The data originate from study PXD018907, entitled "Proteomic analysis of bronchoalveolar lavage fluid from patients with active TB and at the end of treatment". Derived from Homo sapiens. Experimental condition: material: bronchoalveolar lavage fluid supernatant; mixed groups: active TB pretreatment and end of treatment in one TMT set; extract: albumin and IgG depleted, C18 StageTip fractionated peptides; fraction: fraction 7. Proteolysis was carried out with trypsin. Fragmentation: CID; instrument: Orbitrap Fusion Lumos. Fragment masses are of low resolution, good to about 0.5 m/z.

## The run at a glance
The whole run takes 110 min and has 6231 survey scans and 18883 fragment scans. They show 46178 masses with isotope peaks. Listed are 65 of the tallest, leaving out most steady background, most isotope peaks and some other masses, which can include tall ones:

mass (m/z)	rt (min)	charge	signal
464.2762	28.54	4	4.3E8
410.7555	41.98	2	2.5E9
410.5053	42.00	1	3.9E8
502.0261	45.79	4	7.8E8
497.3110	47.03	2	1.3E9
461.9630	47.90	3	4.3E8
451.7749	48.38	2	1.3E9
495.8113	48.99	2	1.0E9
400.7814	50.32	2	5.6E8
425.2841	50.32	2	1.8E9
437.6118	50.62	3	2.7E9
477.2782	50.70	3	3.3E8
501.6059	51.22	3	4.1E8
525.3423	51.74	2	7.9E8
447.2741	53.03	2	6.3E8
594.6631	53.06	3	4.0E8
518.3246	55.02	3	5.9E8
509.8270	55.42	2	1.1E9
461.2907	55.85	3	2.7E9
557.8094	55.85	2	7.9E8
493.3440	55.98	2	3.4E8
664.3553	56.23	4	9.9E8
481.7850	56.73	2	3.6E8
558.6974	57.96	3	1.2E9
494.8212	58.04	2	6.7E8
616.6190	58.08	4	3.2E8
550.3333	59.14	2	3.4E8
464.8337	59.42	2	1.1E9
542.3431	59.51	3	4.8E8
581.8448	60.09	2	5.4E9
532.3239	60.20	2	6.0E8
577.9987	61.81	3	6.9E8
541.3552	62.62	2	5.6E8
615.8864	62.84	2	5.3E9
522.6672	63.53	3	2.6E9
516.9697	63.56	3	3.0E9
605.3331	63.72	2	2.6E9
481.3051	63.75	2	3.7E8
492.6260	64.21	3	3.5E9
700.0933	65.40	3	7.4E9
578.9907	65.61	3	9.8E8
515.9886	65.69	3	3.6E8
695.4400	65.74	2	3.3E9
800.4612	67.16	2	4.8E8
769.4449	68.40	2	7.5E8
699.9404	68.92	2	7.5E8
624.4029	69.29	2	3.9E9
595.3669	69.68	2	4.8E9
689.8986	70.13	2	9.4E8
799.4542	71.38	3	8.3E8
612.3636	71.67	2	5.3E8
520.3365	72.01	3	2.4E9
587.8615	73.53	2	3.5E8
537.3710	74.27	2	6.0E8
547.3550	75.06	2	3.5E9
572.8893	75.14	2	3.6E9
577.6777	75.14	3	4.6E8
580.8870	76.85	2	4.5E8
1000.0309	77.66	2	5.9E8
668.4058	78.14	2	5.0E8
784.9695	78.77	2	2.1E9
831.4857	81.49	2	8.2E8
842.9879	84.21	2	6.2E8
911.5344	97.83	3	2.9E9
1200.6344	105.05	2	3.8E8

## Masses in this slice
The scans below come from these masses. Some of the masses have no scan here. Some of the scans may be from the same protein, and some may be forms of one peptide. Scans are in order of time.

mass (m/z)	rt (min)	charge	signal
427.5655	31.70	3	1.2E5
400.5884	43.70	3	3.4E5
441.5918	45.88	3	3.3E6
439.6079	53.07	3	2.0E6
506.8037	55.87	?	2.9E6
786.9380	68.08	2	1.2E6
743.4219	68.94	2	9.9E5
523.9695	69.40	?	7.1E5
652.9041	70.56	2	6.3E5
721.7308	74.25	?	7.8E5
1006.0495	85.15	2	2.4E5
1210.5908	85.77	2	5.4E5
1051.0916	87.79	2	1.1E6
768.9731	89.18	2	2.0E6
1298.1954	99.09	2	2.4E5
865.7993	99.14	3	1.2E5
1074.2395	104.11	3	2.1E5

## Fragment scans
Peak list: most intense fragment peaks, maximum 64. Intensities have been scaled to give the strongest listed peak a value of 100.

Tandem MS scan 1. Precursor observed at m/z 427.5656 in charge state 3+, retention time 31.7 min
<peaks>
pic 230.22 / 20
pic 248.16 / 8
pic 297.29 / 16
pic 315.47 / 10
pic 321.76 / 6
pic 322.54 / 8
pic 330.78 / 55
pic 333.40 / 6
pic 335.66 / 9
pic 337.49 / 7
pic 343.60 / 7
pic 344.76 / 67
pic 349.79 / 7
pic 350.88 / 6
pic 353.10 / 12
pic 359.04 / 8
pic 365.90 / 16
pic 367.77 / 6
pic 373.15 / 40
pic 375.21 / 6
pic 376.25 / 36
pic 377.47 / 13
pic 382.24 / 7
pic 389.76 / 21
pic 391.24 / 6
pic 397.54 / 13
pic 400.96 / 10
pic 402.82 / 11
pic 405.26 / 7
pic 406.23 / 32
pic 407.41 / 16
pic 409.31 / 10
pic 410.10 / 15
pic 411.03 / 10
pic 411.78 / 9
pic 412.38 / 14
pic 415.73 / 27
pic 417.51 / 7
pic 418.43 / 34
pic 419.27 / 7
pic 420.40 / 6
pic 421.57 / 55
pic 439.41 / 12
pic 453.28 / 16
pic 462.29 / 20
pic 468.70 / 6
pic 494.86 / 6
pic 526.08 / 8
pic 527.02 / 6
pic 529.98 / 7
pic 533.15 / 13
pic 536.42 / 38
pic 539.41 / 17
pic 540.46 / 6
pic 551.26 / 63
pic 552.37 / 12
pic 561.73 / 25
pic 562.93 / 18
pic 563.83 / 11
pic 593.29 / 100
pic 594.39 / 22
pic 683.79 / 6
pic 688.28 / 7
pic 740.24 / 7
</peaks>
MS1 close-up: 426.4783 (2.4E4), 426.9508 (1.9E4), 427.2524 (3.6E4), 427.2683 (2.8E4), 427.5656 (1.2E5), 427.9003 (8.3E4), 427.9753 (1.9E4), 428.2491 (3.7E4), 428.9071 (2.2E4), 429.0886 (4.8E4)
Sequence: [TMT6plex]-FSSHGC[Carbamidomethyl]K[TMT6plex]
Probability correct: 0.99
From: Complement component C7 (C7, P10643)
Matched peaks:
<peaks>
pic 230.22 / 20 [none]
pic 248.16 / 8 [none]
pic 297.29 / 16 [y3++]
pic 315.47 / 10 [none]
pic 321.76 / 6 [none]
pic 322.54 / 8 [none]
pic 330.78 / 55 [none]
pic 333.40 / 6 [none]
pic 335.66 / 9 [b4-H2O++]
pic 337.49 / 7 [none]
pic 343.60 / 7 [none]
pic 344.76 / 67 [b4++]
pic 349.79 / 7 [none]
pic 350.88 / 6 [none]
pic 353.10 / 12 [none]
pic 359.04 / 8 [none]
pic 365.90 / 16 [y4++]
pic 367.77 / 6 [none]
pic 373.15 / 40 [b5++]
pic 375.21 / 6 [none]
pic 376.25 / 36 [y1+]
pic 377.47 / 13 [none]
pic 382.24 / 7 [none]
pic 389.76 / 21 [none]
pic 391.24 / 6 [none]
pic 397.54 / 13 [none]
pic 400.96 / 10 [none]
pic 402.82 / 11 [none]
pic 405.26 / 7 [none]
pic 406.23 / 32 [none]
pic 407.41 / 16 [none]
pic 409.31 / 10 [y5++]
pic 410.10 / 15 [none]
pic 411.03 / 10 [none]
pic 411.78 / 9 [none]
pic 412.38 / 14 [none]
pic 415.73 / 27 [none]
pic 417.51 / 7 [none]
pic 418.43 / 34 [none]
pic 419.27 / 7 [none]
pic 420.40 / 6 [none]
pic 421.57 / 55 [parent-H2O+++]
pic 439.41 / 12 [none]
pic 453.28 / 16 [none]
pic 462.29 / 20 [none]
pic 468.70 / 6 [none]
pic 494.86 / 6 [none]
pic 526.08 / 8 [none]
pic 527.02 / 6 [none]
pic 529.98 / 7 [none]
pic 533.15 / 13 [none]
pic 536.42 / 38 [y2+]
pic 539.41 / 17 [none]
pic 540.46 / 6 [none]
pic 551.26 / 63 [b3+]
pic 552.37 / 12 [b3+ isotope]
pic 561.73 / 25 [none]
pic 562.93 / 18 [none]
pic 563.83 / 11 [none]
pic 593.29 / 100 [y3+]
pic 594.39 / 22 [y3+ isotope]
pic 683.79 / 6 [none]
pic 688.28 / 7 [b4+]
pic 740.24 / 7 [none]
</peaks>

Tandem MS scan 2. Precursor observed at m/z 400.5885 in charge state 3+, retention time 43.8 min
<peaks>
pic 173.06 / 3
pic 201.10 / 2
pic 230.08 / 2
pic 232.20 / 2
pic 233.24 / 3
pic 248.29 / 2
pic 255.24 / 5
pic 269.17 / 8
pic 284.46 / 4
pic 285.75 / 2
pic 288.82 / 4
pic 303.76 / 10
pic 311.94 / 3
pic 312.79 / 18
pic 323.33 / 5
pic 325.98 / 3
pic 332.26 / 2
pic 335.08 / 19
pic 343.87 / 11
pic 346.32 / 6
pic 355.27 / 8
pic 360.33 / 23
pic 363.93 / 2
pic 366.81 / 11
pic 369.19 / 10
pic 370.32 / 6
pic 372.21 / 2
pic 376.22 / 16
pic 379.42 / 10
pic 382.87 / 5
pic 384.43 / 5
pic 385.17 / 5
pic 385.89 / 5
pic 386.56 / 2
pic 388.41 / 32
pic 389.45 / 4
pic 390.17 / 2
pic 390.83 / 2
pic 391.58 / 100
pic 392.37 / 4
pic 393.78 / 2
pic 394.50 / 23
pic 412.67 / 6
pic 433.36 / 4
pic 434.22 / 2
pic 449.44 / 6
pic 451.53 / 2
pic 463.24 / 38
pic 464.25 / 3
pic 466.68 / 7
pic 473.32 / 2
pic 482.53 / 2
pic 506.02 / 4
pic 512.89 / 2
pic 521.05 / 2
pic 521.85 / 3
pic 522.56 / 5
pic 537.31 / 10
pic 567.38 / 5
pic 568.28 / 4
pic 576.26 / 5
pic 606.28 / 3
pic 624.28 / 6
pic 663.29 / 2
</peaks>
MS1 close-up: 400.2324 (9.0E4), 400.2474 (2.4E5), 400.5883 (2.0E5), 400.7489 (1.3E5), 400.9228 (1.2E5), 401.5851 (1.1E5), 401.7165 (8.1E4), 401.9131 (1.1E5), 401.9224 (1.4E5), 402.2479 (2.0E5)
Sequence: [TMT6plex]-HTVGLSK[TMT6plex]
Probability correct: 0.95
From: PRAME family member 12 (PRAMEF12, O95522) (or a close relative)
Matched peaks:
<peaks>
pic 173.06 / 3 [none]
pic 201.10 / 2 [none]
pic 230.08 / 2 [none]
pic 232.20 / 2 [none]
pic 233.24 / 3 [none]
pic 248.29 / 2 [none]
pic 255.24 / 5 [none]
pic 269.17 / 8 [none]
pic 284.46 / 4 [none]
pic 285.75 / 2 [none]
pic 288.82 / 4 [none]
pic 303.76 / 10 [b4-H2O++]
pic 311.94 / 3 [none]
pic 312.79 / 18 [b4++]
pic 323.33 / 5 [none]
pic 325.98 / 3 [none]
pic 332.26 / 2 [none]
pic 335.08 / 19 [none]
pic 343.87 / 11 [none]
pic 346.32 / 6 [none]
pic 355.27 / 8 [none]
pic 360.33 / 23 [b5-H2O++]
pic 363.93 / 2 [none]
pic 366.81 / 11 [y5++]
pic 369.19 / 10 [b5++]
pic 370.32 / 6 [none]
pic 372.21 / 2 [none]
pic 376.22 / 16 [y1+]
pic 379.42 / 10 [none]
pic 382.87 / 5 [none]
pic 384.43 / 5 [none]
pic 385.17 / 5 [none]
pic 385.89 / 5 [none]
pic 386.56 / 2 [none]
pic 388.41 / 32 [none]
pic 389.45 / 4 [none]
pic 390.17 / 2 [none]
pic 390.83 / 2 [none]
pic 391.58 / 100 [none]
pic 392.37 / 4 [none]
pic 393.78 / 2 [none]
pic 394.50 / 23 [parent-H2O+++]
pic 412.67 / 6 [none]
pic 433.36 / 4 [none]
pic 434.22 / 2 [none]
pic 449.44 / 6 [none]
pic 451.53 / 2 [none]
pic 463.24 / 38 [y2+]
pic 464.25 / 3 [y2+ isotope]
pic 466.68 / 7 [none]
pic 473.32 / 2 [none]
pic 482.53 / 2 [none]
pic 506.02 / 4 [none]
pic 512.89 / 2 [none]
pic 521.05 / 2 [none]
pic 521.85 / 3 [none]
pic 522.56 / 5 [none]
pic 537.31 / 10 [none]
pic 567.38 / 5 [b3+]
pic 568.28 / 4 [none]
pic 576.26 / 5 [y3+]
pic 606.28 / 3 [none]
pic 624.28 / 6 [b4+]
pic 663.29 / 2 [none]
</peaks>

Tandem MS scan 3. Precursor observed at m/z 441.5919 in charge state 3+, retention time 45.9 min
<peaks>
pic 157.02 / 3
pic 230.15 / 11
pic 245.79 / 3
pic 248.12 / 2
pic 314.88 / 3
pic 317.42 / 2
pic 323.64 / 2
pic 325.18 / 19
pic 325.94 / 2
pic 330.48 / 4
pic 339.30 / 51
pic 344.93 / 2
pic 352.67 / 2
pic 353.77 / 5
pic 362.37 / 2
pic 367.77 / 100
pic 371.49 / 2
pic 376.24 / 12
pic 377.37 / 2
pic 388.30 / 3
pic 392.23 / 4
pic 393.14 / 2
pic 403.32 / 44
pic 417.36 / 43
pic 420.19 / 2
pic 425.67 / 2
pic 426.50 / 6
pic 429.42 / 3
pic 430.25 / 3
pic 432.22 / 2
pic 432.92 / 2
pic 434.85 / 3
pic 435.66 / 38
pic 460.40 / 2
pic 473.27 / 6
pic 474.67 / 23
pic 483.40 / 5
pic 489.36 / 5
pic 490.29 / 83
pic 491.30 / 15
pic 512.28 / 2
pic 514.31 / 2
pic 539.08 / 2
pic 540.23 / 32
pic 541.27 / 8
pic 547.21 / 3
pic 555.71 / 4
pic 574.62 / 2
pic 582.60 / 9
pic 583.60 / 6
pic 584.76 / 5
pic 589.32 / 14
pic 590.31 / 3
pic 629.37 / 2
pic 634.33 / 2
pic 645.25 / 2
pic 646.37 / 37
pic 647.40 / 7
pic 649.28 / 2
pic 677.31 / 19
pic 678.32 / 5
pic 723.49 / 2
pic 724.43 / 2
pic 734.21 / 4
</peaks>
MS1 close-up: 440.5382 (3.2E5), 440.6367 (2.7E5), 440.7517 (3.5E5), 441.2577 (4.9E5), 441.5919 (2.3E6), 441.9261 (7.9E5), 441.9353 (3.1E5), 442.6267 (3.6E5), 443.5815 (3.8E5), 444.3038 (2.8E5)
Sequence: [TMT6plex]-YFHGVNK[TMT6plex]
Probability correct: 0.99
From: Beta-glucuronidase (GUSB, P08236)
Matched peaks:
<peaks>
pic 157.02 / 3 [none]
pic 230.15 / 11 [none]
pic 245.79 / 3 [none]
pic 248.12 / 2 [none]
pic 314.88 / 3 [none]
pic 317.42 / 2 [none]
pic 323.64 / 2 [y4++]
pic 325.18 / 19 [none]
pic 325.94 / 2 [none]
pic 330.48 / 4 [none]
pic 339.30 / 51 [b3++]
pic 344.93 / 2 [none]
pic 352.67 / 2 [none]
pic 353.77 / 5 [none]
pic 362.37 / 2 [none]
pic 367.77 / 100 [b4++]
pic 371.49 / 2 [none]
pic 376.24 / 12 [y1+]
pic 377.37 / 2 [y1+ isotope]
pic 388.30 / 3 [none]
pic 392.23 / 4 [y5++]
pic 393.14 / 2 [none]
pic 403.32 / 44 [none]
pic 417.36 / 43 [b5++]
pic 420.19 / 2 [none]
pic 425.67 / 2 [none]
pic 426.50 / 6 [none]
pic 429.42 / 3 [none]
pic 430.25 / 3 [none]
pic 432.22 / 2 [none]
pic 432.92 / 2 [none]
pic 434.85 / 3 [none]
pic 435.66 / 38 [parent-H2O+++]
pic 460.40 / 2 [none]
pic 473.27 / 6 [y2-NH3+]
pic 474.67 / 23 [b6++]
pic 483.40 / 5 [none]
pic 489.36 / 5 [none]
pic 490.29 / 83 [y2+]
pic 491.30 / 15 [y2+ isotope]
pic 512.28 / 2 [none]
pic 514.31 / 2 [none]
pic 539.08 / 2 [none]
pic 540.23 / 32 [b2+]
pic 541.27 / 8 [b2+ isotope]
pic 547.21 / 3 [none]
pic 555.71 / 4 [none]
pic 574.62 / 2 [none]
pic 582.60 / 9 [none]
pic 583.60 / 6 [none]
pic 584.76 / 5 [none]
pic 589.32 / 14 [y3+]
pic 590.31 / 3 [y3+ isotope]
pic 629.37 / 2 [none]
pic 634.33 / 2 [none]
pic 645.25 / 2 [none]
pic 646.37 / 37 [y4+]
pic 647.40 / 7 [y4+ isotope]
pic 649.28 / 2 [none]
pic 677.31 / 19 [b3+]
pic 678.32 / 5 [b3+ isotope]
pic 723.49 / 2 [none]
pic 724.43 / 2 [none]
pic 734.21 / 4 [none]
</peaks>

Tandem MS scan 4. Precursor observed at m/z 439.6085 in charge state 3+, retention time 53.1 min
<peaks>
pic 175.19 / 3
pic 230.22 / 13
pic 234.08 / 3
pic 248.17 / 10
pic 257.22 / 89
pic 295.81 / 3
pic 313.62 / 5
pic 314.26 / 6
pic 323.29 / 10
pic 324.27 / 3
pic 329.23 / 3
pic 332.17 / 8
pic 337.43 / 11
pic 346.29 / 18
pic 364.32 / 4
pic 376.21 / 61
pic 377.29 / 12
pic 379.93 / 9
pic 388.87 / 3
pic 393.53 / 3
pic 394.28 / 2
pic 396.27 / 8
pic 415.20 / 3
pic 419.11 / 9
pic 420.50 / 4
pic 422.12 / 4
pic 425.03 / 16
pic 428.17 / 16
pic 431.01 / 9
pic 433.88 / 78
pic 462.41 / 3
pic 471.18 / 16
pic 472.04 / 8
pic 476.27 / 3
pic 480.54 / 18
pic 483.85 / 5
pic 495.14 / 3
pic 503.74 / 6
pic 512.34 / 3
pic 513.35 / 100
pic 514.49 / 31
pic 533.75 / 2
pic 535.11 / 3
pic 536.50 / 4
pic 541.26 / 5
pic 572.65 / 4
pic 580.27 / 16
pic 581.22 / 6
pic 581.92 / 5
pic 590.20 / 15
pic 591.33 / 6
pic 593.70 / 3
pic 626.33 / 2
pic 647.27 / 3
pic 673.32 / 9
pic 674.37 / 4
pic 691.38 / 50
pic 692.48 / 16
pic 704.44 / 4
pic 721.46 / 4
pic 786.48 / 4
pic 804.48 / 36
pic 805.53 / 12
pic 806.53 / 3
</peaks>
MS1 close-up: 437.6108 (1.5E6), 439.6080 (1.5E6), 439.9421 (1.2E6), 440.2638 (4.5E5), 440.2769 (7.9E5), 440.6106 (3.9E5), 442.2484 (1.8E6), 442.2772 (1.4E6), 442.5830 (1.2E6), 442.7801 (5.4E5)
Sequence: [TMT6plex]-FVNTLHK[TMT6plex]
Probability correct: 0.99
From: Solute carrier family 15 member 2 (SLC15A2, Q16348)
Matched peaks:
<peaks>
pic 175.19 / 3 [none]
pic 230.22 / 13 [none]
pic 234.08 / 3 [none]
pic 248.17 / 10 [none]
pic 257.22 / 89 [y2++]
pic 295.81 / 3 [none]
pic 313.62 / 5 [none]
pic 314.26 / 6 [none]
pic 323.29 / 10 [none]
pic 324.27 / 3 [none]
pic 329.23 / 3 [none]
pic 332.17 / 8 [none]
pic 337.43 / 11 [b4-H2O++]
pic 346.29 / 18 [b4++]
pic 364.32 / 4 [y4++]
pic 376.21 / 61 [y1+]
pic 377.29 / 12 [none]
pic 379.93 / 9 [none]
pic 388.87 / 3 [none]
pic 393.53 / 3 [none]
pic 394.28 / 2 [none]
pic 396.27 / 8 [none]
pic 415.20 / 3 [none]
pic 419.11 / 9 [none]
pic 420.50 / 4 [none]
pic 422.12 / 4 [none]
pic 425.03 / 16 [none]
pic 428.17 / 16 [none]
pic 431.01 / 9 [none]
pic 433.88 / 78 [parent-H2O+++]
pic 462.41 / 3 [none]
pic 471.18 / 16 [b6++ or y6++]
pic 472.04 / 8 [none]
pic 476.27 / 3 [b2+]
pic 480.54 / 18 [none]
pic 483.85 / 5 [none]
pic 495.14 / 3 [none]
pic 503.74 / 6 [none]
pic 512.34 / 3 [none]
pic 513.35 / 100 [y2+]
pic 514.49 / 31 [y2+ isotope]
pic 533.75 / 2 [none]
pic 535.11 / 3 [none]
pic 536.50 / 4 [none]
pic 541.26 / 5 [none]
pic 572.65 / 4 [none]
pic 580.27 / 16 [none]
pic 581.22 / 6 [none]
pic 581.92 / 5 [none]
pic 590.20 / 15 [b3+]
pic 591.33 / 6 [b3+ isotope]
pic 593.70 / 3 [none]
pic 626.33 / 2 [y3+]
pic 647.27 / 3 [none]
pic 673.32 / 9 [none]
pic 674.37 / 4 [none]
pic 691.38 / 50 [b4+]
pic 692.48 / 16 [b4+ isotope]
pic 704.44 / 4 [none]
pic 721.46 / 4 [none]
pic 786.48 / 4 [b5-H2O+]
pic 804.48 / 36 [b5+]
pic 805.53 / 12 [b5+ isotope]
pic 806.53 / 3 [none]
</peaks>

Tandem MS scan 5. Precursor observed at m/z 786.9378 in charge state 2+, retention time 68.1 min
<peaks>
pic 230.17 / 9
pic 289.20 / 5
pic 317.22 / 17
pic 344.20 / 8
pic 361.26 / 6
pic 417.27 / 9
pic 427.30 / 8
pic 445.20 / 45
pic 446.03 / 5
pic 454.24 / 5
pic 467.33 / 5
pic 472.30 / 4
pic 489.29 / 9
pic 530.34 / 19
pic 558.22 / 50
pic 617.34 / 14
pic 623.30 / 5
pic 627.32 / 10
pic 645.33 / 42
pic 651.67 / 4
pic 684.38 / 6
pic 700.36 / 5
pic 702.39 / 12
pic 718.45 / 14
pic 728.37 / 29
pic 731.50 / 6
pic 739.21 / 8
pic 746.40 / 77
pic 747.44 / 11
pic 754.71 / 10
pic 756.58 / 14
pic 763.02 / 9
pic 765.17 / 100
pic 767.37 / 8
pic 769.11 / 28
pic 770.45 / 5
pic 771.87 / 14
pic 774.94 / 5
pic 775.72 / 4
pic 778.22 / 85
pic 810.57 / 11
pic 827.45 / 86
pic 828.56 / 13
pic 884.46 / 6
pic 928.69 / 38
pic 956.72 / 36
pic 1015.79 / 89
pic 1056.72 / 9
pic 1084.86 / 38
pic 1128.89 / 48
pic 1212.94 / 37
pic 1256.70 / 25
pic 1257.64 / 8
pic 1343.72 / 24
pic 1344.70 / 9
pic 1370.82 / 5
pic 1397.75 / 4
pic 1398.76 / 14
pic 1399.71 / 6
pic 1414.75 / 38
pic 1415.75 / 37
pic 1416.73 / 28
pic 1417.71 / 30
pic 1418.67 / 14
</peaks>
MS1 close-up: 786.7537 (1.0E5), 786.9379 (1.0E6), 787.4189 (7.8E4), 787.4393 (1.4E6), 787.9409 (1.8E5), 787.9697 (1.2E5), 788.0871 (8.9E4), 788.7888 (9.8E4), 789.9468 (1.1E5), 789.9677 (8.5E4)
Sequence: [TMT6plex]-SQLSTPLQQWR
Probability correct: 0.99
From: Immunoglobulin delta heavy chain (P0DOX3) (or a close relative)
Matched peaks:
<peaks>
pic 230.17 / 9 [none]
pic 289.20 / 5 [a1+]
pic 317.22 / 17 [b1+]
pic 344.20 / 8 [y2-NH3+]
pic 361.26 / 6 [y2+]
pic 417.27 / 9 [a2+]
pic 427.30 / 8 [b2-H2O+]
pic 445.20 / 45 [b2+]
pic 446.03 / 5 [b2+ isotope]
pic 454.24 / 5 [none]
pic 467.33 / 5 [none]
pic 472.30 / 4 [y3-NH3+]
pic 489.29 / 9 [y3+]
pic 530.34 / 19 [a3+]
pic 558.22 / 50 [b3+]
pic 617.34 / 14 [y4+]
pic 623.30 / 5 [none]
pic 627.32 / 10 [b4-H2O+]
pic 645.33 / 42 [b4+]
pic 651.67 / 4 [none]
pic 684.38 / 6 [none]
pic 700.36 / 5 [none]
pic 702.39 / 12 [none]
pic 718.45 / 14 [a5+]
pic 728.37 / 29 [b5-H2O+]
pic 731.50 / 6 [none]
pic 739.21 / 8 [none]
pic 746.40 / 77 [b5+]
pic 747.44 / 11 [b5+ isotope]
pic 754.71 / 10 [none]
pic 756.58 / 14 [none]
pic 763.02 / 9 [none]
pic 765.17 / 100 [none]
pic 767.37 / 8 [none]
pic 769.11 / 28 [none]
pic 770.45 / 5 [none]
pic 771.87 / 14 [none]
pic 774.94 / 5 [none]
pic 775.72 / 4 [none]
pic 778.22 / 85 [parent-H2O++]
pic 810.57 / 11 [y6-NH3+]
pic 827.45 / 86 [y6+]
pic 828.56 / 13 [y6+ isotope]
pic 884.46 / 6 [none]
pic 928.69 / 38 [y7+]
pic 956.72 / 36 [b7+]
pic 1015.79 / 89 [y8+]
pic 1056.72 / 9 [a8+]
pic 1084.86 / 38 [b8+]
pic 1128.89 / 48 [y9+]
pic 1212.94 / 37 [b9+]
pic 1256.70 / 25 [y10+]
pic 1257.64 / 8 [y10+ isotope]
pic 1343.72 / 24 [none]
pic 1344.70 / 9 [none]
pic 1370.82 / 5 [a10+]
pic 1397.75 / 4 [none]
pic 1398.76 / 14 [b10+]
pic 1399.71 / 6 [b10+ isotope]
pic 1414.75 / 38 [none]
pic 1415.75 / 37 [none]
pic 1416.73 / 28 [none]
pic 1417.71 / 30 [none]
pic 1418.67 / 14 [none]
</peaks>

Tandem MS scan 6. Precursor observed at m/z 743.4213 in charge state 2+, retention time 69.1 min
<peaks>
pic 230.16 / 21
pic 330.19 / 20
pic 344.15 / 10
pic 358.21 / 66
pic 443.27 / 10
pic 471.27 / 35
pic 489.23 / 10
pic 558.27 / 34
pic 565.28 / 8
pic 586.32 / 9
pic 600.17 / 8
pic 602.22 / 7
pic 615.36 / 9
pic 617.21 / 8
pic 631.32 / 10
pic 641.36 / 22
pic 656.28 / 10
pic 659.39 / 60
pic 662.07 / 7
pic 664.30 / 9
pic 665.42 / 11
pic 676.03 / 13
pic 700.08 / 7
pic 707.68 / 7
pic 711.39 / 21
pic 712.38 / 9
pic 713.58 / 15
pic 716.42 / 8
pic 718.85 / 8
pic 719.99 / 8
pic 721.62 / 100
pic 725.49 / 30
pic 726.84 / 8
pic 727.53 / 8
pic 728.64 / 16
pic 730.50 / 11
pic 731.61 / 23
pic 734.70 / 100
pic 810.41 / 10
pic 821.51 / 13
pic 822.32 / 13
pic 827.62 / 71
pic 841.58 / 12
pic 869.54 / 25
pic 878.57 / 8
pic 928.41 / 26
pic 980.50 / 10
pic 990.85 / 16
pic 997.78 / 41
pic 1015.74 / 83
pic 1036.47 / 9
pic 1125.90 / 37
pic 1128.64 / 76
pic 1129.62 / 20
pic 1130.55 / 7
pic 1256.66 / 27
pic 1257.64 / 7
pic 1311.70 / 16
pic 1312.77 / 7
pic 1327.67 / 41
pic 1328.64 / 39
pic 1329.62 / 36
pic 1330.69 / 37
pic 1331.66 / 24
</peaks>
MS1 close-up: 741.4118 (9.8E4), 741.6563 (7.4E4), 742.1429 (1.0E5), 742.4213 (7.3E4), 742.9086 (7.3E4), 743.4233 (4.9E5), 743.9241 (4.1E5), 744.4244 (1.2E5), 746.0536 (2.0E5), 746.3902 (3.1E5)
Against scan 5, the neutral mass is about 87.03 Da lighter. The peaks in common include scan 5's y3+, y4+, y6+, y7+, y8+ and y9+. Shifted by that mass: scan 5's b2+ to 358.21 (b1+ here), b3+ to 471.27 (b2+ here), b4+ to 558.27 (b3+ here), b5+ to 659.39 (b4+ here), b7+ to 869.54 (b6+ here).
Sequence: [TMT6plex]-QLSTPLQQWR
Probability correct: 0.99
From: Immunoglobulin delta heavy chain (P0DOX3) (or a close relative)
Matched peaks:
<peaks>
pic 230.16 / 21 [none]
pic 330.19 / 20 [a1+]
pic 344.15 / 10 [y2-NH3+]
pic 358.21 / 66 [b1+]
pic 443.27 / 10 [a2+]
pic 471.27 / 35 [b2+]
pic 489.23 / 10 [y3+]
pic 558.27 / 34 [b3+]
pic 565.28 / 8 [y9++]
pic 586.32 / 9 [none]
pic 600.17 / 8 [y4-NH3+]
pic 602.22 / 7 [none]
pic 615.36 / 9 [none]
pic 617.21 / 8 [y4+]
pic 631.32 / 10 [a4+]
pic 641.36 / 22 [b4-H2O+]
pic 656.28 / 10 [none]
pic 659.39 / 60 [b4+]
pic 662.07 / 7 [none]
pic 664.30 / 9 [none]
pic 665.42 / 11 [none]
pic 676.03 / 13 [none]
pic 700.08 / 7 [none]
pic 707.68 / 7 [none]
pic 711.39 / 21 [none]
pic 712.38 / 9 [none]
pic 713.58 / 15 [none]
pic 716.42 / 8 [none]
pic 718.85 / 8 [none]
pic 719.99 / 8 [none]
pic 721.62 / 100 [none]
pic 725.49 / 30 [none]
pic 726.84 / 8 [none]
pic 727.53 / 8 [none]
pic 728.64 / 16 [none]
pic 730.50 / 11 [y5+]
pic 731.61 / 23 [none]
pic 734.70 / 100 [parent-H2O++]
pic 810.41 / 10 [y6-NH3+]
pic 821.51 / 13 [none]
pic 822.32 / 13 [none]
pic 827.62 / 71 [y6+]
pic 841.58 / 12 [a6+]
pic 869.54 / 25 [b6+]
pic 878.57 / 8 [none]
pic 928.41 / 26 [y7+]
pic 980.50 / 10 [b7-NH3+]
pic 990.85 / 16 [none]
pic 997.78 / 41 [b7+]
pic 1015.74 / 83 [y8+]
pic 1036.47 / 9 [none]
pic 1125.90 / 37 [b8+]
pic 1128.64 / 76 [y9+]
pic 1129.62 / 20 [y9+ isotope]
pic 1130.55 / 7 [none]
pic 1256.66 / 27 [none]
pic 1257.64 / 7 [none]
pic 1311.70 / 16 [b9+]
pic 1312.77 / 7 [b9+ isotope]
pic 1327.67 / 41 [none]
pic 1328.64 / 39 [none]
pic 1329.62 / 36 [none]
pic 1330.69 / 37 [none]
pic 1331.66 / 24 [none]
</peaks>

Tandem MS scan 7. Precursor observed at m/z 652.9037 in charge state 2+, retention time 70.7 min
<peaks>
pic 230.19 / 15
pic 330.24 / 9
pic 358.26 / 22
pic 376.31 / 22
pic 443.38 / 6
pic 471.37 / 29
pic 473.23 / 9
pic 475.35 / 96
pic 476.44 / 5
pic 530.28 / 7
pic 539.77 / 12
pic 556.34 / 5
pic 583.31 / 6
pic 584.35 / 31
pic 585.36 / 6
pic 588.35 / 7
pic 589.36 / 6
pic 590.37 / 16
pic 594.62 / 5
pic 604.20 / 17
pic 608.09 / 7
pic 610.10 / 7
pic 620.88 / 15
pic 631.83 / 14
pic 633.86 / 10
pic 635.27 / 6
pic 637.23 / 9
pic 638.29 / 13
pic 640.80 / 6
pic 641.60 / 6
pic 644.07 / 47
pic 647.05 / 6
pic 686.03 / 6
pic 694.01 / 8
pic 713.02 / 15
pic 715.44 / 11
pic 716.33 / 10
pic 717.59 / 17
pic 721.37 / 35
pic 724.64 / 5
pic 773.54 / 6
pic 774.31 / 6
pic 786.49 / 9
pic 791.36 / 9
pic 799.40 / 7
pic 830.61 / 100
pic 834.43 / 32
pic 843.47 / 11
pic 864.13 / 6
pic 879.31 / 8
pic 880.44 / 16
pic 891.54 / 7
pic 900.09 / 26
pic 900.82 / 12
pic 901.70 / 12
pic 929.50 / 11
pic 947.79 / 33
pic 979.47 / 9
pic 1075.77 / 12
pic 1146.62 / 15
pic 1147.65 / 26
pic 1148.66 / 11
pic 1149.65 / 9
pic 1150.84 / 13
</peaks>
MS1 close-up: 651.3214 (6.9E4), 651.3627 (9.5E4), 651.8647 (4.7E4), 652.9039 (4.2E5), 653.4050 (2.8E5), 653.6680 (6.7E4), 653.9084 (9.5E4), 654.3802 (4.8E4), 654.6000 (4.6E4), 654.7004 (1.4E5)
Sequence: [TMT6plex]-QLIMDVK[TMT6plex]
Probability correct: 0.99
From: Solute carrier family 15 member 2 (SLC15A2, Q16348)
Matched peaks:
<peaks>
pic 230.19 / 15 [none]
pic 330.24 / 9 [a1+]
pic 358.26 / 22 [b1+]
pic 376.31 / 22 [y1+]
pic 443.38 / 6 [a2+]
pic 471.37 / 29 [b2+]
pic 473.23 / 9 [none]
pic 475.35 / 96 [y2+]
pic 476.44 / 5 [y2+ isotope]
pic 530.28 / 7 [none]
pic 539.77 / 12 [none]
pic 556.34 / 5 [a3+]
pic 583.31 / 6 [none]
pic 584.35 / 31 [b3+]
pic 585.36 / 6 [b3+ isotope]
pic 588.35 / 7 [none]
pic 589.36 / 6 [none]
pic 590.37 / 16 [y3+]
pic 594.62 / 5 [none]
pic 604.20 / 17 [none]
pic 608.09 / 7 [none]
pic 610.10 / 7 [none]
pic 620.88 / 15 [none]
pic 631.83 / 14 [none]
pic 633.86 / 10 [none]
pic 635.27 / 6 [none]
pic 637.23 / 9 [none]
pic 638.29 / 13 [none]
pic 640.80 / 6 [none]
pic 641.60 / 6 [none]
pic 644.07 / 47 [parent-H2O++]
pic 647.05 / 6 [none]
pic 686.03 / 6 [none]
pic 694.01 / 8 [none]
pic 713.02 / 15 [none]
pic 715.44 / 11 [b4+]
pic 716.33 / 10 [none]
pic 717.59 / 17 [none]
pic 721.37 / 35 [y4+]
pic 724.64 / 5 [none]
pic 773.54 / 6 [none]
pic 774.31 / 6 [none]
pic 786.49 / 9 [none]
pic 791.36 / 9 [none]
pic 799.40 / 7 [none]
pic 830.61 / 100 [b5+]
pic 834.43 / 32 [y5+]
pic 843.47 / 11 [none]
pic 864.13 / 6 [none]
pic 879.31 / 8 [none]
pic 880.44 / 16 [none]
pic 891.54 / 7 [none]
pic 900.09 / 26 [none]
pic 900.82 / 12 [none]
pic 901.70 / 12 [none]
pic 929.50 / 11 [b6+]
pic 947.79 / 33 [y6+]
pic 979.47 / 9 [none]
pic 1075.77 / 12 [none]
pic 1146.62 / 15 [none]
pic 1147.65 / 26 [none]
pic 1148.66 / 11 [none]
pic 1149.65 / 9 [none]
pic 1150.84 / 13 [none]
</peaks>

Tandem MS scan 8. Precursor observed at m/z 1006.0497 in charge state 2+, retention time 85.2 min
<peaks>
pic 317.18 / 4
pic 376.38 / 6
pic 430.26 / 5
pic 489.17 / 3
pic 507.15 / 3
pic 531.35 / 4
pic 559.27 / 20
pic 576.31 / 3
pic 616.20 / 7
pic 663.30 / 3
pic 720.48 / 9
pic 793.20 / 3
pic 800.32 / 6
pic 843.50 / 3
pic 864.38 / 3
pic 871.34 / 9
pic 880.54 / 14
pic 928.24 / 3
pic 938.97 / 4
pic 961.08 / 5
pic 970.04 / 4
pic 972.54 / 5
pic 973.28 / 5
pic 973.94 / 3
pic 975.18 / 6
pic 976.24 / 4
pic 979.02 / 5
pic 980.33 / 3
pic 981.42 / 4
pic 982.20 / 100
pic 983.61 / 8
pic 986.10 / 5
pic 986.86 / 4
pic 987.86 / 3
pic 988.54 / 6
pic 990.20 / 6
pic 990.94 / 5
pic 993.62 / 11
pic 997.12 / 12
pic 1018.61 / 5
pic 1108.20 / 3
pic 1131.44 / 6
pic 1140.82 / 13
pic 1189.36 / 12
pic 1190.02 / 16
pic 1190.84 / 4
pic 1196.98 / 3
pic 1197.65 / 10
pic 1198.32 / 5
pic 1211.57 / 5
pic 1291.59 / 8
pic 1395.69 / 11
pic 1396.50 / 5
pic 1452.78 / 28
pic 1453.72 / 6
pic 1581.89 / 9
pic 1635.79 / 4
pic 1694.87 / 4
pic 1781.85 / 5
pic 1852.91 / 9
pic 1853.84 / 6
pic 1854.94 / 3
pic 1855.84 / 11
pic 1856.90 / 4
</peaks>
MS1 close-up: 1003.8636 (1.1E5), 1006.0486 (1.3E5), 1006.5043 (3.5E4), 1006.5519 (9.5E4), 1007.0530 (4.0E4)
Sequence: [TMT6plex]-SLEGPSAFLC[Carbamidomethyl]GSSLK[TMT6plex]
Probability correct: 0.99
From: Complement component C7 (C7, P10643)
Matched peaks:
<peaks>
pic 317.18 / 4 [b1+]
pic 376.38 / 6 [y1+]
pic 430.26 / 5 [b2+]
pic 489.17 / 3 [y2+]
pic 507.15 / 3 [none]
pic 531.35 / 4 [a3+]
pic 559.27 / 20 [b3+]
pic 576.31 / 3 [y3+]
pic 616.20 / 7 [b4+]
pic 663.30 / 3 [y4+]
pic 720.48 / 9 [y5+]
pic 793.20 / 3 [none]
pic 800.32 / 6 [b6+]
pic 843.50 / 3 [a7+]
pic 864.38 / 3 [none]
pic 871.34 / 9 [b7+]
pic 880.54 / 14 [y6+]
pic 928.24 / 3 [none]
pic 938.97 / 4 [none]
pic 961.08 / 5 [none]
pic 970.04 / 4 [none]
pic 972.54 / 5 [none]
pic 973.28 / 5 [none]
pic 973.94 / 3 [none]
pic 975.18 / 6 [none]
pic 976.24 / 4 [none]
pic 979.02 / 5 [none]
pic 980.33 / 3 [none]
pic 981.42 / 4 [none]
pic 982.20 / 100 [none]
pic 983.61 / 8 [none]
pic 986.10 / 5 [none]
pic 986.86 / 4 [none]
pic 987.86 / 3 [none]
pic 988.54 / 6 [none]
pic 990.20 / 6 [none]
pic 990.94 / 5 [none]
pic 993.62 / 11 [y7+]
pic 997.12 / 12 [parent-H2O++]
pic 1018.61 / 5 [b8+]
pic 1108.20 / 3 [none]
pic 1131.44 / 6 [b9+]
pic 1140.82 / 13 [y8+]
pic 1189.36 / 12 [none]
pic 1190.02 / 16 [none]
pic 1190.84 / 4 [none]
pic 1196.98 / 3 [none]
pic 1197.65 / 10 [none]
pic 1198.32 / 5 [none]
pic 1211.57 / 5 [y9+]
pic 1291.59 / 8 [b10+]
pic 1395.69 / 11 [y11+]
pic 1396.50 / 5 [y11+ isotope]
pic 1452.78 / 28 [y12+]
pic 1453.72 / 6 [y12+ isotope]
pic 1581.89 / 9 [y13+]
pic 1635.79 / 4 [b14+]
pic 1694.87 / 4 [y14+]
pic 1781.85 / 5 [none]
pic 1852.91 / 9 [none]
pic 1853.84 / 6 [none]
pic 1854.94 / 3 [none]
pic 1855.84 / 11 [none]
pic 1856.90 / 4 [none]
</peaks>

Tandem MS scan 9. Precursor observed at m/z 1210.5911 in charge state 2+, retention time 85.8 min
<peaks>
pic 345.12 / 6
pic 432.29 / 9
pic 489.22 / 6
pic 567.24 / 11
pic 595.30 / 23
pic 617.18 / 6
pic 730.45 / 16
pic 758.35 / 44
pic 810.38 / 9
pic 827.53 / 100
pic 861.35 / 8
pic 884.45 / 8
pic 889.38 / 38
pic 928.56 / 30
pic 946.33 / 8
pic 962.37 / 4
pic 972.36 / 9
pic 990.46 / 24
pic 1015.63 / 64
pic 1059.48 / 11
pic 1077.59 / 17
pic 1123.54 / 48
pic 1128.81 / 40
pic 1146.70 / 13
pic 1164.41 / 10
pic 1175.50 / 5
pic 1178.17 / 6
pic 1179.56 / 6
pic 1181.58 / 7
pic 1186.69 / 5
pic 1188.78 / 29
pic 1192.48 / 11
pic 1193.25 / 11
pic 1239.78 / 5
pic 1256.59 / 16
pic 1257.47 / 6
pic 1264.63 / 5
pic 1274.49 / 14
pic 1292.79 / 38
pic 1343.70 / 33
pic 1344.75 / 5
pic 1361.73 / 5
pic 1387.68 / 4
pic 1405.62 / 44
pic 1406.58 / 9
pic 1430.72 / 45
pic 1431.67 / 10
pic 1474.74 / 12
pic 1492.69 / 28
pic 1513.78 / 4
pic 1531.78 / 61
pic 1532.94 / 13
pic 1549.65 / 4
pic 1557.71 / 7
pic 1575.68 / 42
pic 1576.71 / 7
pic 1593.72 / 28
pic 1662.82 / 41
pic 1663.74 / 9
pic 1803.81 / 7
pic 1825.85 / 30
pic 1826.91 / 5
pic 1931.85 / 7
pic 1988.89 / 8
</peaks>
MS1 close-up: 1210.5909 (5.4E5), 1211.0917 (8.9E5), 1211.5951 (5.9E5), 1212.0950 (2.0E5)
Against scan 5, the neutral mass is about 847.31 Da heavier. Shared peaks include that scan's y3+, y4+, y6+, y7+, y8+, y9+ and y10+. Moved by the same mass: that scan's b1+ to 1164.41 (b8+ here), b3+ to 1405.62 (b10+ here), b4+ to 1492.69 (b11+ here), b5+ to 1593.72 (b12+ here), b7+ to 1803.81 (b14+ here).
Sequence: [TMT6plex]-DSYYMTSSQLSTPLQQWR
Probability correct: 0.99
From: Immunoglobulin delta heavy chain (P0DOX3) (or a close relative)
Matched peaks:
<peaks>
pic 345.12 / 6 [b1+]
pic 432.29 / 9 [b2+]
pic 489.22 / 6 [y3+]
pic 567.24 / 11 [a3+]
pic 595.30 / 23 [b3+]
pic 617.18 / 6 [y4+]
pic 730.45 / 16 [y5+]
pic 758.35 / 44 [b4+]
pic 810.38 / 9 [y6-NH3+]
pic 827.53 / 100 [y6+]
pic 861.35 / 8 [a5+]
pic 884.45 / 8 [none]
pic 889.38 / 38 [b5+]
pic 928.56 / 30 [y7+]
pic 946.33 / 8 [none]
pic 962.37 / 4 [a6+]
pic 972.36 / 9 [b6-H2O+]
pic 990.46 / 24 [b6+]
pic 1015.63 / 64 [y8+]
pic 1059.48 / 11 [b7-H2O+]
pic 1077.59 / 17 [b7+]
pic 1123.54 / 48 [none]
pic 1128.81 / 40 [y9+]
pic 1146.70 / 13 [none]
pic 1164.41 / 10 [b8+]
pic 1175.50 / 5 [none]
pic 1178.17 / 6 [none]
pic 1179.56 / 6 [none]
pic 1181.58 / 7 [none]
pic 1186.69 / 5 [none]
pic 1188.78 / 29 [none]
pic 1192.48 / 11 [none]
pic 1193.25 / 11 [none]
pic 1239.78 / 5 [y10-NH3+]
pic 1256.59 / 16 [y10+]
pic 1257.47 / 6 [y10+ isotope]
pic 1264.63 / 5 [a9+]
pic 1274.49 / 14 [b9-H2O+]
pic 1292.79 / 38 [none]
pic 1343.70 / 33 [y11+]
pic 1344.75 / 5 [y11+ isotope]
pic 1361.73 / 5 [none]
pic 1387.68 / 4 [b10-H2O+]
pic 1405.62 / 44 [b10+]
pic 1406.58 / 9 [b10+ isotope]
pic 1430.72 / 45 [y12+]
pic 1431.67 / 10 [y12+ isotope]
pic 1474.74 / 12 [b11-H2O+]
pic 1492.69 / 28 [b11+]
pic 1513.78 / 4 [y13-H2O+]
pic 1531.78 / 61 [y13+]
pic 1532.94 / 13 [y13+ isotope]
pic 1549.65 / 4 [none]
pic 1557.71 / 7 [none]
pic 1575.68 / 42 [b12-H2O+]
pic 1576.71 / 7 [none]
pic 1593.72 / 28 [b12+]
pic 1662.82 / 41 [y14+]
pic 1663.74 / 9 [y14+ isotope]
pic 1803.81 / 7 [b14+]
pic 1825.85 / 30 [y15+]
pic 1826.91 / 5 [y15+ isotope]
pic 1931.85 / 7 [b15+]
pic 1988.89 / 8 [y16+]
</peaks>

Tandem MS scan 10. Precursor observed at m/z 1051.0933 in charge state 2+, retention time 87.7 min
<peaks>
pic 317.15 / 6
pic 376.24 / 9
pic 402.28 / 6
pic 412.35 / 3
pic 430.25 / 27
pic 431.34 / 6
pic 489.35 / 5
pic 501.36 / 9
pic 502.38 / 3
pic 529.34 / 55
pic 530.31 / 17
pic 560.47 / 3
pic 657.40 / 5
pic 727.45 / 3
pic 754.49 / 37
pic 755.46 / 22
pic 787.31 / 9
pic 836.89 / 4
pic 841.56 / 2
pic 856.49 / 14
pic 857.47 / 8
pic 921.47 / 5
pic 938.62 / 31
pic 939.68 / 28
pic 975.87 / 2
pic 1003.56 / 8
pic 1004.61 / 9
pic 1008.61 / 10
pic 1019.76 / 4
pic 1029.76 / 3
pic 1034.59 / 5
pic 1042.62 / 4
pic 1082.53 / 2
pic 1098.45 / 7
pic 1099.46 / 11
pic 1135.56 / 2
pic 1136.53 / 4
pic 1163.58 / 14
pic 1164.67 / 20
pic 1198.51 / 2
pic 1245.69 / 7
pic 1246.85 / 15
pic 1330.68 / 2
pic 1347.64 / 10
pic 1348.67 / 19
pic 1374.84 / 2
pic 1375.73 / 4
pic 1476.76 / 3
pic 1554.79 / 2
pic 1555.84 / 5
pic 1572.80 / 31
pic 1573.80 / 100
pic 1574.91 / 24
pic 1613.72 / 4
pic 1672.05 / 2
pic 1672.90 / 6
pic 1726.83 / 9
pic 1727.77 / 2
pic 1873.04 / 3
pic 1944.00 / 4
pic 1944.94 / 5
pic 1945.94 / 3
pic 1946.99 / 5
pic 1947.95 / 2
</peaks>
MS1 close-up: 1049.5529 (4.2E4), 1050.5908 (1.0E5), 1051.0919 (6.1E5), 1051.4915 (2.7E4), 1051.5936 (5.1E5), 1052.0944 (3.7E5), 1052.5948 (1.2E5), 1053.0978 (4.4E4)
Sequence: [TMT6plex]-SLVPTEFC[Carbamidomethyl]PSPPALK[TMT6plex]
Probability correct: 0.99
From: Complement component C7 (C7, P10643)
Matched peaks:
<peaks>
pic 317.15 / 6 [b1+]
pic 376.24 / 9 [y1+]
pic 402.28 / 6 [a2+]
pic 412.35 / 3 [b2-H2O+]
pic 430.25 / 27 [b2+]
pic 431.34 / 6 [b2+ isotope]
pic 489.35 / 5 [y2+]
pic 501.36 / 9 [a3+]
pic 502.38 / 3 [none]
pic 529.34 / 55 [b3+]
pic 530.31 / 17 [b3+ isotope]
pic 560.47 / 3 [y3+]
pic 657.40 / 5 [y4+]
pic 727.45 / 3 [b5+]
pic 754.49 / 37 [y5+]
pic 755.46 / 22 [y5+ isotope]
pic 787.31 / 9 [y12++]
pic 836.89 / 4 [none]
pic 841.56 / 2 [y6+]
pic 856.49 / 14 [b6+]
pic 857.47 / 8 [b6+ isotope]
pic 921.47 / 5 [y7-NH3+]
pic 938.62 / 31 [y7+]
pic 939.68 / 28 [none]
pic 975.87 / 2 [none]
pic 1003.56 / 8 [b7+]
pic 1004.61 / 9 [none]
pic 1008.61 / 10 [none]
pic 1019.76 / 4 [none]
pic 1029.76 / 3 [none]
pic 1034.59 / 5 [none]
pic 1042.62 / 4 [none]
pic 1082.53 / 2 [none]
pic 1098.45 / 7 [none]
pic 1099.46 / 11 [none]
pic 1135.56 / 2 [a8+]
pic 1136.53 / 4 [none]
pic 1163.58 / 14 [b8+]
pic 1164.67 / 20 [none]
pic 1198.51 / 2 [none]
pic 1245.69 / 7 [y9+]
pic 1246.85 / 15 [none]
pic 1330.68 / 2 [b10-NH3+]
pic 1347.64 / 10 [b10+]
pic 1348.67 / 19 [none]
pic 1374.84 / 2 [y10+]
pic 1375.73 / 4 [none]
pic 1476.76 / 3 [none]
pic 1554.79 / 2 [y12-H2O+]
pic 1555.84 / 5 [y12-NH3+]
pic 1572.80 / 31 [y12+]
pic 1573.80 / 100 [none]
pic 1574.91 / 24 [none]
pic 1613.72 / 4 [none]
pic 1672.05 / 2 [none]
pic 1672.90 / 6 [none]
pic 1726.83 / 9 [none]
pic 1727.77 / 2 [none]
pic 1873.04 / 3 [none]
pic 1944.00 / 4 [none]
pic 1944.94 / 5 [none]
pic 1945.94 / 3 [none]
pic 1946.99 / 5 [none]
pic 1947.95 / 2 [none]
</peaks>

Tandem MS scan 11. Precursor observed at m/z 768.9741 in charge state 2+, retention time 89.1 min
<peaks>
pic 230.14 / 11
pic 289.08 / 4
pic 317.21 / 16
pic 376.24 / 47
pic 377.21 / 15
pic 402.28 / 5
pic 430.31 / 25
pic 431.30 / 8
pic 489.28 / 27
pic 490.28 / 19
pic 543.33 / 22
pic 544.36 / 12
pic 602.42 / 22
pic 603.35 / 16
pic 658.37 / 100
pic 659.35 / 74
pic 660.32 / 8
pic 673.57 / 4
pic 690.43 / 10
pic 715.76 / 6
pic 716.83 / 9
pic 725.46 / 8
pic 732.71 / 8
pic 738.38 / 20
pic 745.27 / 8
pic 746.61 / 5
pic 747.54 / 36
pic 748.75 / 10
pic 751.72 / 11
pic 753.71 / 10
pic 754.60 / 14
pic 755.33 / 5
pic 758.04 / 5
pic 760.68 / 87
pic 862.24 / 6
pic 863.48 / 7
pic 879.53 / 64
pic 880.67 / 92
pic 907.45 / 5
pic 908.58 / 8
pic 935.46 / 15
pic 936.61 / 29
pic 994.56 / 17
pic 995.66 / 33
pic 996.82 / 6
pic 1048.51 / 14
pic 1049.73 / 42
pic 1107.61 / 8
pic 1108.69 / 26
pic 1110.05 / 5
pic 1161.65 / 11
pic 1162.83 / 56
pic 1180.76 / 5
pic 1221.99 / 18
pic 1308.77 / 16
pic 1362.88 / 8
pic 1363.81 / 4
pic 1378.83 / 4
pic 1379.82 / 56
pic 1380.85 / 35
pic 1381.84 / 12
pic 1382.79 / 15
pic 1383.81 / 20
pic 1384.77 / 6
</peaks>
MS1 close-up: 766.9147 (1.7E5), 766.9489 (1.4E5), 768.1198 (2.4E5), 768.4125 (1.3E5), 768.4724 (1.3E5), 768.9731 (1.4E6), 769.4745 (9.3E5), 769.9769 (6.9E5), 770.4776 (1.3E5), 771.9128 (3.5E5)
Sequence: [TMT6plex]-SLLDNYLIK[TMT6plex]
Probability correct: 0.99
From: 14-3-3 protein gamma (YWHAG, P61981)
Matched peaks:
<peaks>
pic 230.14 / 11 [none]
pic 289.08 / 4 [a1+]
pic 317.21 / 16 [b1+]
pic 376.24 / 47 [y1+]
pic 377.21 / 15 [y1+ isotope]
pic 402.28 / 5 [a2+]
pic 430.31 / 25 [b2+]
pic 431.30 / 8 [b2+ isotope]
pic 489.28 / 27 [y2+]
pic 490.28 / 19 [none]
pic 543.33 / 22 [b3+]
pic 544.36 / 12 [none]
pic 602.42 / 22 [y3+]
pic 603.35 / 16 [none]
pic 658.37 / 100 [b4+]
pic 659.35 / 74 [none]
pic 660.32 / 8 [none]
pic 673.57 / 4 [none]
pic 690.43 / 10 [none]
pic 715.76 / 6 [none]
pic 716.83 / 9 [none]
pic 725.46 / 8 [none]
pic 732.71 / 8 [none]
pic 738.38 / 20 [none]
pic 745.27 / 8 [none]
pic 746.61 / 5 [none]
pic 747.54 / 36 [none]
pic 748.75 / 10 [none]
pic 751.72 / 11 [none]
pic 753.71 / 10 [none]
pic 754.60 / 14 [none]
pic 755.33 / 5 [b5-NH3+]
pic 758.04 / 5 [none]
pic 760.68 / 87 [none]
pic 862.24 / 6 [none]
pic 863.48 / 7 [none]
pic 879.53 / 64 [y5+]
pic 880.67 / 92 [none]
pic 907.45 / 5 [a6+]
pic 908.58 / 8 [none]
pic 935.46 / 15 [b6+]
pic 936.61 / 29 [none]
pic 994.56 / 17 [y6+]
pic 995.66 / 33 [none]
pic 996.82 / 6 [none]
pic 1048.51 / 14 [b7+]
pic 1049.73 / 42 [none]
pic 1107.61 / 8 [y7+]
pic 1108.69 / 26 [none]
pic 1110.05 / 5 [none]
pic 1161.65 / 11 [b8+]
pic 1162.83 / 56 [none]
pic 1180.76 / 5 [none]
pic 1221.99 / 18 [none]
pic 1308.77 / 16 [none]
pic 1362.88 / 8 [none]
pic 1363.81 / 4 [none]
pic 1378.83 / 4 [none]
pic 1379.82 / 56 [none]
pic 1380.85 / 35 [none]
pic 1381.84 / 12 [none]
pic 1382.79 / 15 [none]
pic 1383.81 / 20 [none]
pic 1384.77 / 6 [none]
</peaks>

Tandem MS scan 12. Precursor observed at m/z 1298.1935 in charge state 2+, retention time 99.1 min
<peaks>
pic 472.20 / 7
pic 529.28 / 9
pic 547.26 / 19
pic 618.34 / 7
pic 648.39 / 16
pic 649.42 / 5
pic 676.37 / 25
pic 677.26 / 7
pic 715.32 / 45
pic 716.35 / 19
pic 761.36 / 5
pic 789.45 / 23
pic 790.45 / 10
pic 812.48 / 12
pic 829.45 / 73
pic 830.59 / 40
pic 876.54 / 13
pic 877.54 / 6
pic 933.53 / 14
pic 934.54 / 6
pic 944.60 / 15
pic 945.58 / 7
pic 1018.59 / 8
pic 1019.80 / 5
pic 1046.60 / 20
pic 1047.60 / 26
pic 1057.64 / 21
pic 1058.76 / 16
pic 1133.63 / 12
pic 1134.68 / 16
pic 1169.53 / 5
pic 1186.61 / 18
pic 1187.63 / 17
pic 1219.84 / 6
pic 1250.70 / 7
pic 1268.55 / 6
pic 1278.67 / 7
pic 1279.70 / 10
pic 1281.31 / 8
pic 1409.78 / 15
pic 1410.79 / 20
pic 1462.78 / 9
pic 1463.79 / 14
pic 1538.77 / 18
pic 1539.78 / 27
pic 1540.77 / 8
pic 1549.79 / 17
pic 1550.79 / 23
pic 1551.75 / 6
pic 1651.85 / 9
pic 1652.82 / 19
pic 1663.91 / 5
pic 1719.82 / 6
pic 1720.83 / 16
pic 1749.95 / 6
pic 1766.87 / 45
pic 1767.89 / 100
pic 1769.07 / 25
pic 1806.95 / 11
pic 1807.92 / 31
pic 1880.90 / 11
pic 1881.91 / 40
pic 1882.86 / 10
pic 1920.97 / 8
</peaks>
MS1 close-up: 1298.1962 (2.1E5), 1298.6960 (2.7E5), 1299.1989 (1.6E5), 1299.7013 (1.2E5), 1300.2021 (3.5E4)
Sequence: [TMT6plex]-GGGAGFISGLSYLELDNPAGNK[TMT6plex]
Probability correct: 0.99
From: Complement component C7 (C7, P10643)
Matched peaks:
<peaks>
pic 472.20 / 7 [b4+]
pic 529.28 / 9 [b5+]
pic 547.26 / 19 [y3+]
pic 618.34 / 7 [y4+]
pic 648.39 / 16 [a6+]
pic 649.42 / 5 [none]
pic 676.37 / 25 [b6+]
pic 677.26 / 7 [b6+ isotope]
pic 715.32 / 45 [y5+]
pic 716.35 / 19 [y5+ isotope]
pic 761.36 / 5 [a7+]
pic 789.45 / 23 [b7+]
pic 790.45 / 10 [b7+ isotope]
pic 812.48 / 12 [y6-NH3+]
pic 829.45 / 73 [y6+]
pic 830.59 / 40 [y6+ isotope]
pic 876.54 / 13 [b8+]
pic 877.54 / 6 [b8+ isotope]
pic 933.53 / 14 [b9+]
pic 934.54 / 6 [b9+ isotope]
pic 944.60 / 15 [y7+]
pic 945.58 / 7 [y7+ isotope]
pic 1018.59 / 8 [a10+]
pic 1019.80 / 5 [none]
pic 1046.60 / 20 [b10+]
pic 1047.60 / 26 [none]
pic 1057.64 / 21 [y8+]
pic 1058.76 / 16 [y8+ isotope]
pic 1133.63 / 12 [b11+]
pic 1134.68 / 16 [none]
pic 1169.53 / 5 [y9-NH3+]
pic 1186.61 / 18 [y9+]
pic 1187.63 / 17 [y9+ isotope]
pic 1219.84 / 6 [none]
pic 1250.70 / 7 [none]
pic 1268.55 / 6 [none]
pic 1278.67 / 7 [b12-H2O+]
pic 1279.70 / 10 [none]
pic 1281.31 / 8 [none]
pic 1409.78 / 15 [b13+]
pic 1410.79 / 20 [none]
pic 1462.78 / 9 [y11+]
pic 1463.79 / 14 [none]
pic 1538.77 / 18 [b14+]
pic 1539.78 / 27 [none]
pic 1540.77 / 8 [none]
pic 1549.79 / 17 [y12+]
pic 1550.79 / 23 [none]
pic 1551.75 / 6 [none]
pic 1651.85 / 9 [b15+]
pic 1652.82 / 19 [none]
pic 1663.91 / 5 [none]
pic 1719.82 / 6 [y14+]
pic 1720.83 / 16 [none]
pic 1749.95 / 6 [b16-NH3+]
pic 1766.87 / 45 [b16+]
pic 1767.89 / 100 [none]
pic 1769.07 / 25 [none]
pic 1806.95 / 11 [y15+]
pic 1807.92 / 31 [none]
pic 1880.90 / 11 [b17+]
pic 1881.91 / 40 [none]
pic 1882.86 / 10 [none]
pic 1920.97 / 8 [none]
</peaks>

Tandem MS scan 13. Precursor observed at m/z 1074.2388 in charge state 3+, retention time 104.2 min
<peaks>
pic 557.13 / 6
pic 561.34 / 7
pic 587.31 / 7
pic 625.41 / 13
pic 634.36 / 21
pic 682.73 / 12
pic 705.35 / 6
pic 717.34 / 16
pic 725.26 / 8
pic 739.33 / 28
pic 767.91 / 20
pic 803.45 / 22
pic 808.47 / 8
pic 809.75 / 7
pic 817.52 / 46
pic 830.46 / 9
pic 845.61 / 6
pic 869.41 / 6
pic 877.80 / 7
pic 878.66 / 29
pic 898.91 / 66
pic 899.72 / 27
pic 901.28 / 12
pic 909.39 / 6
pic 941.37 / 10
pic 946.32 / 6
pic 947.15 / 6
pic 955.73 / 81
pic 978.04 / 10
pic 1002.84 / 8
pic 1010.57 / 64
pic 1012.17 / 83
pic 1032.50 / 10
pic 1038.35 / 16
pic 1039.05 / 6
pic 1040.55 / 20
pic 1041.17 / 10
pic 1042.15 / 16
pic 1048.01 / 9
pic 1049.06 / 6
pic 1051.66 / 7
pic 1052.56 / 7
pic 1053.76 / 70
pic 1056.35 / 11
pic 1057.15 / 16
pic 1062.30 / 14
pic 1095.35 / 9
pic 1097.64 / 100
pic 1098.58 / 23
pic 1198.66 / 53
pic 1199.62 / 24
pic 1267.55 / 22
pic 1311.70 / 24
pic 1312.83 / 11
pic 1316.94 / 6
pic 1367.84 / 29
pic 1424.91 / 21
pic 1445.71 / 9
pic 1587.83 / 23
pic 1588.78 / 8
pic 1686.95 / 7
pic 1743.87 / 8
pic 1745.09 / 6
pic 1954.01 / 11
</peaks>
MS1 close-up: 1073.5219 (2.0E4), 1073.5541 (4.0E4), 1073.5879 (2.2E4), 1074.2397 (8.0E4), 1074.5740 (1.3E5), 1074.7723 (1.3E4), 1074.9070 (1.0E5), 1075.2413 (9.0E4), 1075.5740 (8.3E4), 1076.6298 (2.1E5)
Sequence: [TMT6plex]-TPEC[Carbamidomethyl]PSHTQPLGVYLLTPAVQDLWLR
Probability correct: 0.99
From: Immunoglobulin delta heavy chain (P0DOX3) (or a close relative)
Matched peaks:
<peaks>
pic 557.13 / 6 [b3+]
pic 561.34 / 7 [none]
pic 587.31 / 7 [y4+]
pic 625.41 / 13 [none]
pic 634.36 / 21 [b9++]
pic 682.73 / 12 [b10++]
pic 705.35 / 6 [none]
pic 717.34 / 16 [b4+]
pic 725.26 / 8 [none]
pic 739.33 / 28 [b11++]
pic 767.91 / 20 [b12++]
pic 803.45 / 22 [y21+++]
pic 808.47 / 8 [b13-H2O++]
pic 809.75 / 7 [none]
pic 817.52 / 46 [b13++]
pic 830.46 / 9 [y6+]
pic 845.61 / 6 [none]
pic 869.41 / 6 [none]
pic 877.80 / 7 [none]
pic 878.66 / 29 [none]
pic 898.91 / 66 [b14++]
pic 899.72 / 27 [none]
pic 901.28 / 12 [b6+]
pic 909.39 / 6 [none]
pic 941.37 / 10 [none]
pic 946.32 / 6 [none]
pic 947.15 / 6 [none]
pic 955.73 / 81 [b15++]
pic 978.04 / 10 [y17++]
pic 1002.84 / 8 [none]
pic 1010.57 / 64 [none]
pic 1012.17 / 83 [b16++]
pic 1032.50 / 10 [none]
pic 1038.35 / 16 [b7+]
pic 1039.05 / 6 [none]
pic 1040.55 / 20 [none]
pic 1041.17 / 10 [none]
pic 1042.15 / 16 [none]
pic 1048.01 / 9 [none]
pic 1049.06 / 6 [none]
pic 1051.66 / 7 [none]
pic 1052.56 / 7 [none]
pic 1053.76 / 70 [b17-H2O++]
pic 1056.35 / 11 [none]
pic 1057.15 / 16 [none]
pic 1062.30 / 14 [none]
pic 1095.35 / 9 [none]
pic 1097.64 / 100 [y9+]
pic 1098.58 / 23 [y9+ isotope]
pic 1198.66 / 53 [y10+]
pic 1199.62 / 24 [y10+ isotope]
pic 1267.55 / 22 [b9+]
pic 1311.70 / 24 [y11+]
pic 1312.83 / 11 [y11+ isotope]
pic 1316.94 / 6 [none]
pic 1367.84 / 29 [none]
pic 1424.91 / 21 [y12+]
pic 1445.71 / 9 [y25++]
pic 1587.83 / 23 [y13+]
pic 1588.78 / 8 [y13+ isotope]
pic 1686.95 / 7 [y14+]
pic 1743.87 / 8 [y15+]
pic 1745.09 / 6 [none]
pic 1954.01 / 11 [y17+]
</peaks>

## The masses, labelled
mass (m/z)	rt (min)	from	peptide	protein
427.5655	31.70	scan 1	[TMT6plex]-FSSHGC[Carbamidomethyl]K[TMT6plex]	C7
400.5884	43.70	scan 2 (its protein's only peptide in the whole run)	[TMT6plex]-HTVGLSK[TMT6plex]	PRAMEF12 (or a close relative) (rests on one peptide)
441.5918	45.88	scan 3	[TMT6plex]-YFHGVNK[TMT6plex]	GUSB
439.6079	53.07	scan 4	[TMT6plex]-FVNTLHK[TMT6plex]	SLC15A2
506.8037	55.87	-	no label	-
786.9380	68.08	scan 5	[TMT6plex]-SQLSTPLQQWR	Immunoglobulin delta heavy chain (P0DOX3) (or a close relative)
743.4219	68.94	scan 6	[TMT6plex]-QLSTPLQQWR	Immunoglobulin delta heavy chain (P0DOX3) (or a close relative)
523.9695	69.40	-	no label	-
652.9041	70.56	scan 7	[TMT6plex]-QLIMDVK[TMT6plex]	SLC15A2
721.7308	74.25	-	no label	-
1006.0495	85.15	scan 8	[TMT6plex]-SLEGPSAFLC[Carbamidomethyl]GSSLK[TMT6plex]	C7
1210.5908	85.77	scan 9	[TMT6plex]-DSYYMTSSQLSTPLQQWR	Immunoglobulin delta heavy chain (P0DOX3) (or a close relative)
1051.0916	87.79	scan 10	[TMT6plex]-SLVPTEFC[Carbamidomethyl]PSPPALK[TMT6plex]	C7
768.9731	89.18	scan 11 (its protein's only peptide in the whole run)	[TMT6plex]-SLLDNYLIK[TMT6plex]	YWHAG (rests on one peptide)
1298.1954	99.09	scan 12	[TMT6plex]-GGGAGFISGLSYLELDNPAGNK[TMT6plex]	C7
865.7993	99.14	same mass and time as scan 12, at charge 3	[TMT6plex]-GGGAGFISGLSYLELDNPAGNK[TMT6plex]	C7
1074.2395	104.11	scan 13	[TMT6plex]-TPEC[Carbamidomethyl]PSHTQPLGVYLLTPAVQDLWLR	Immunoglobulin delta heavy chain (P0DOX3) (or a close relative)

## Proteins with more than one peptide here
- Scans 1, 8, 10 and 12: 4 peptides of Complement component C7 (C7, P10643). These scans cover residues 348-354, 379-400, 564-578 and 664-678 of its 843 residues.
- Scans 4 and 7: 2 peptides of Solute carrier family 15 member 2 (SLC15A2, Q16348). These scans cover residues 291-297 and 519-525 of its 729 residues.
- Scans 5, 6, 9 and 13: 4 peptides of Immunoglobulin delta heavy chain (P0DOX3). These scans cover residues 190-207 and 287-312 of its 512 residues. Each could also come from a close relative.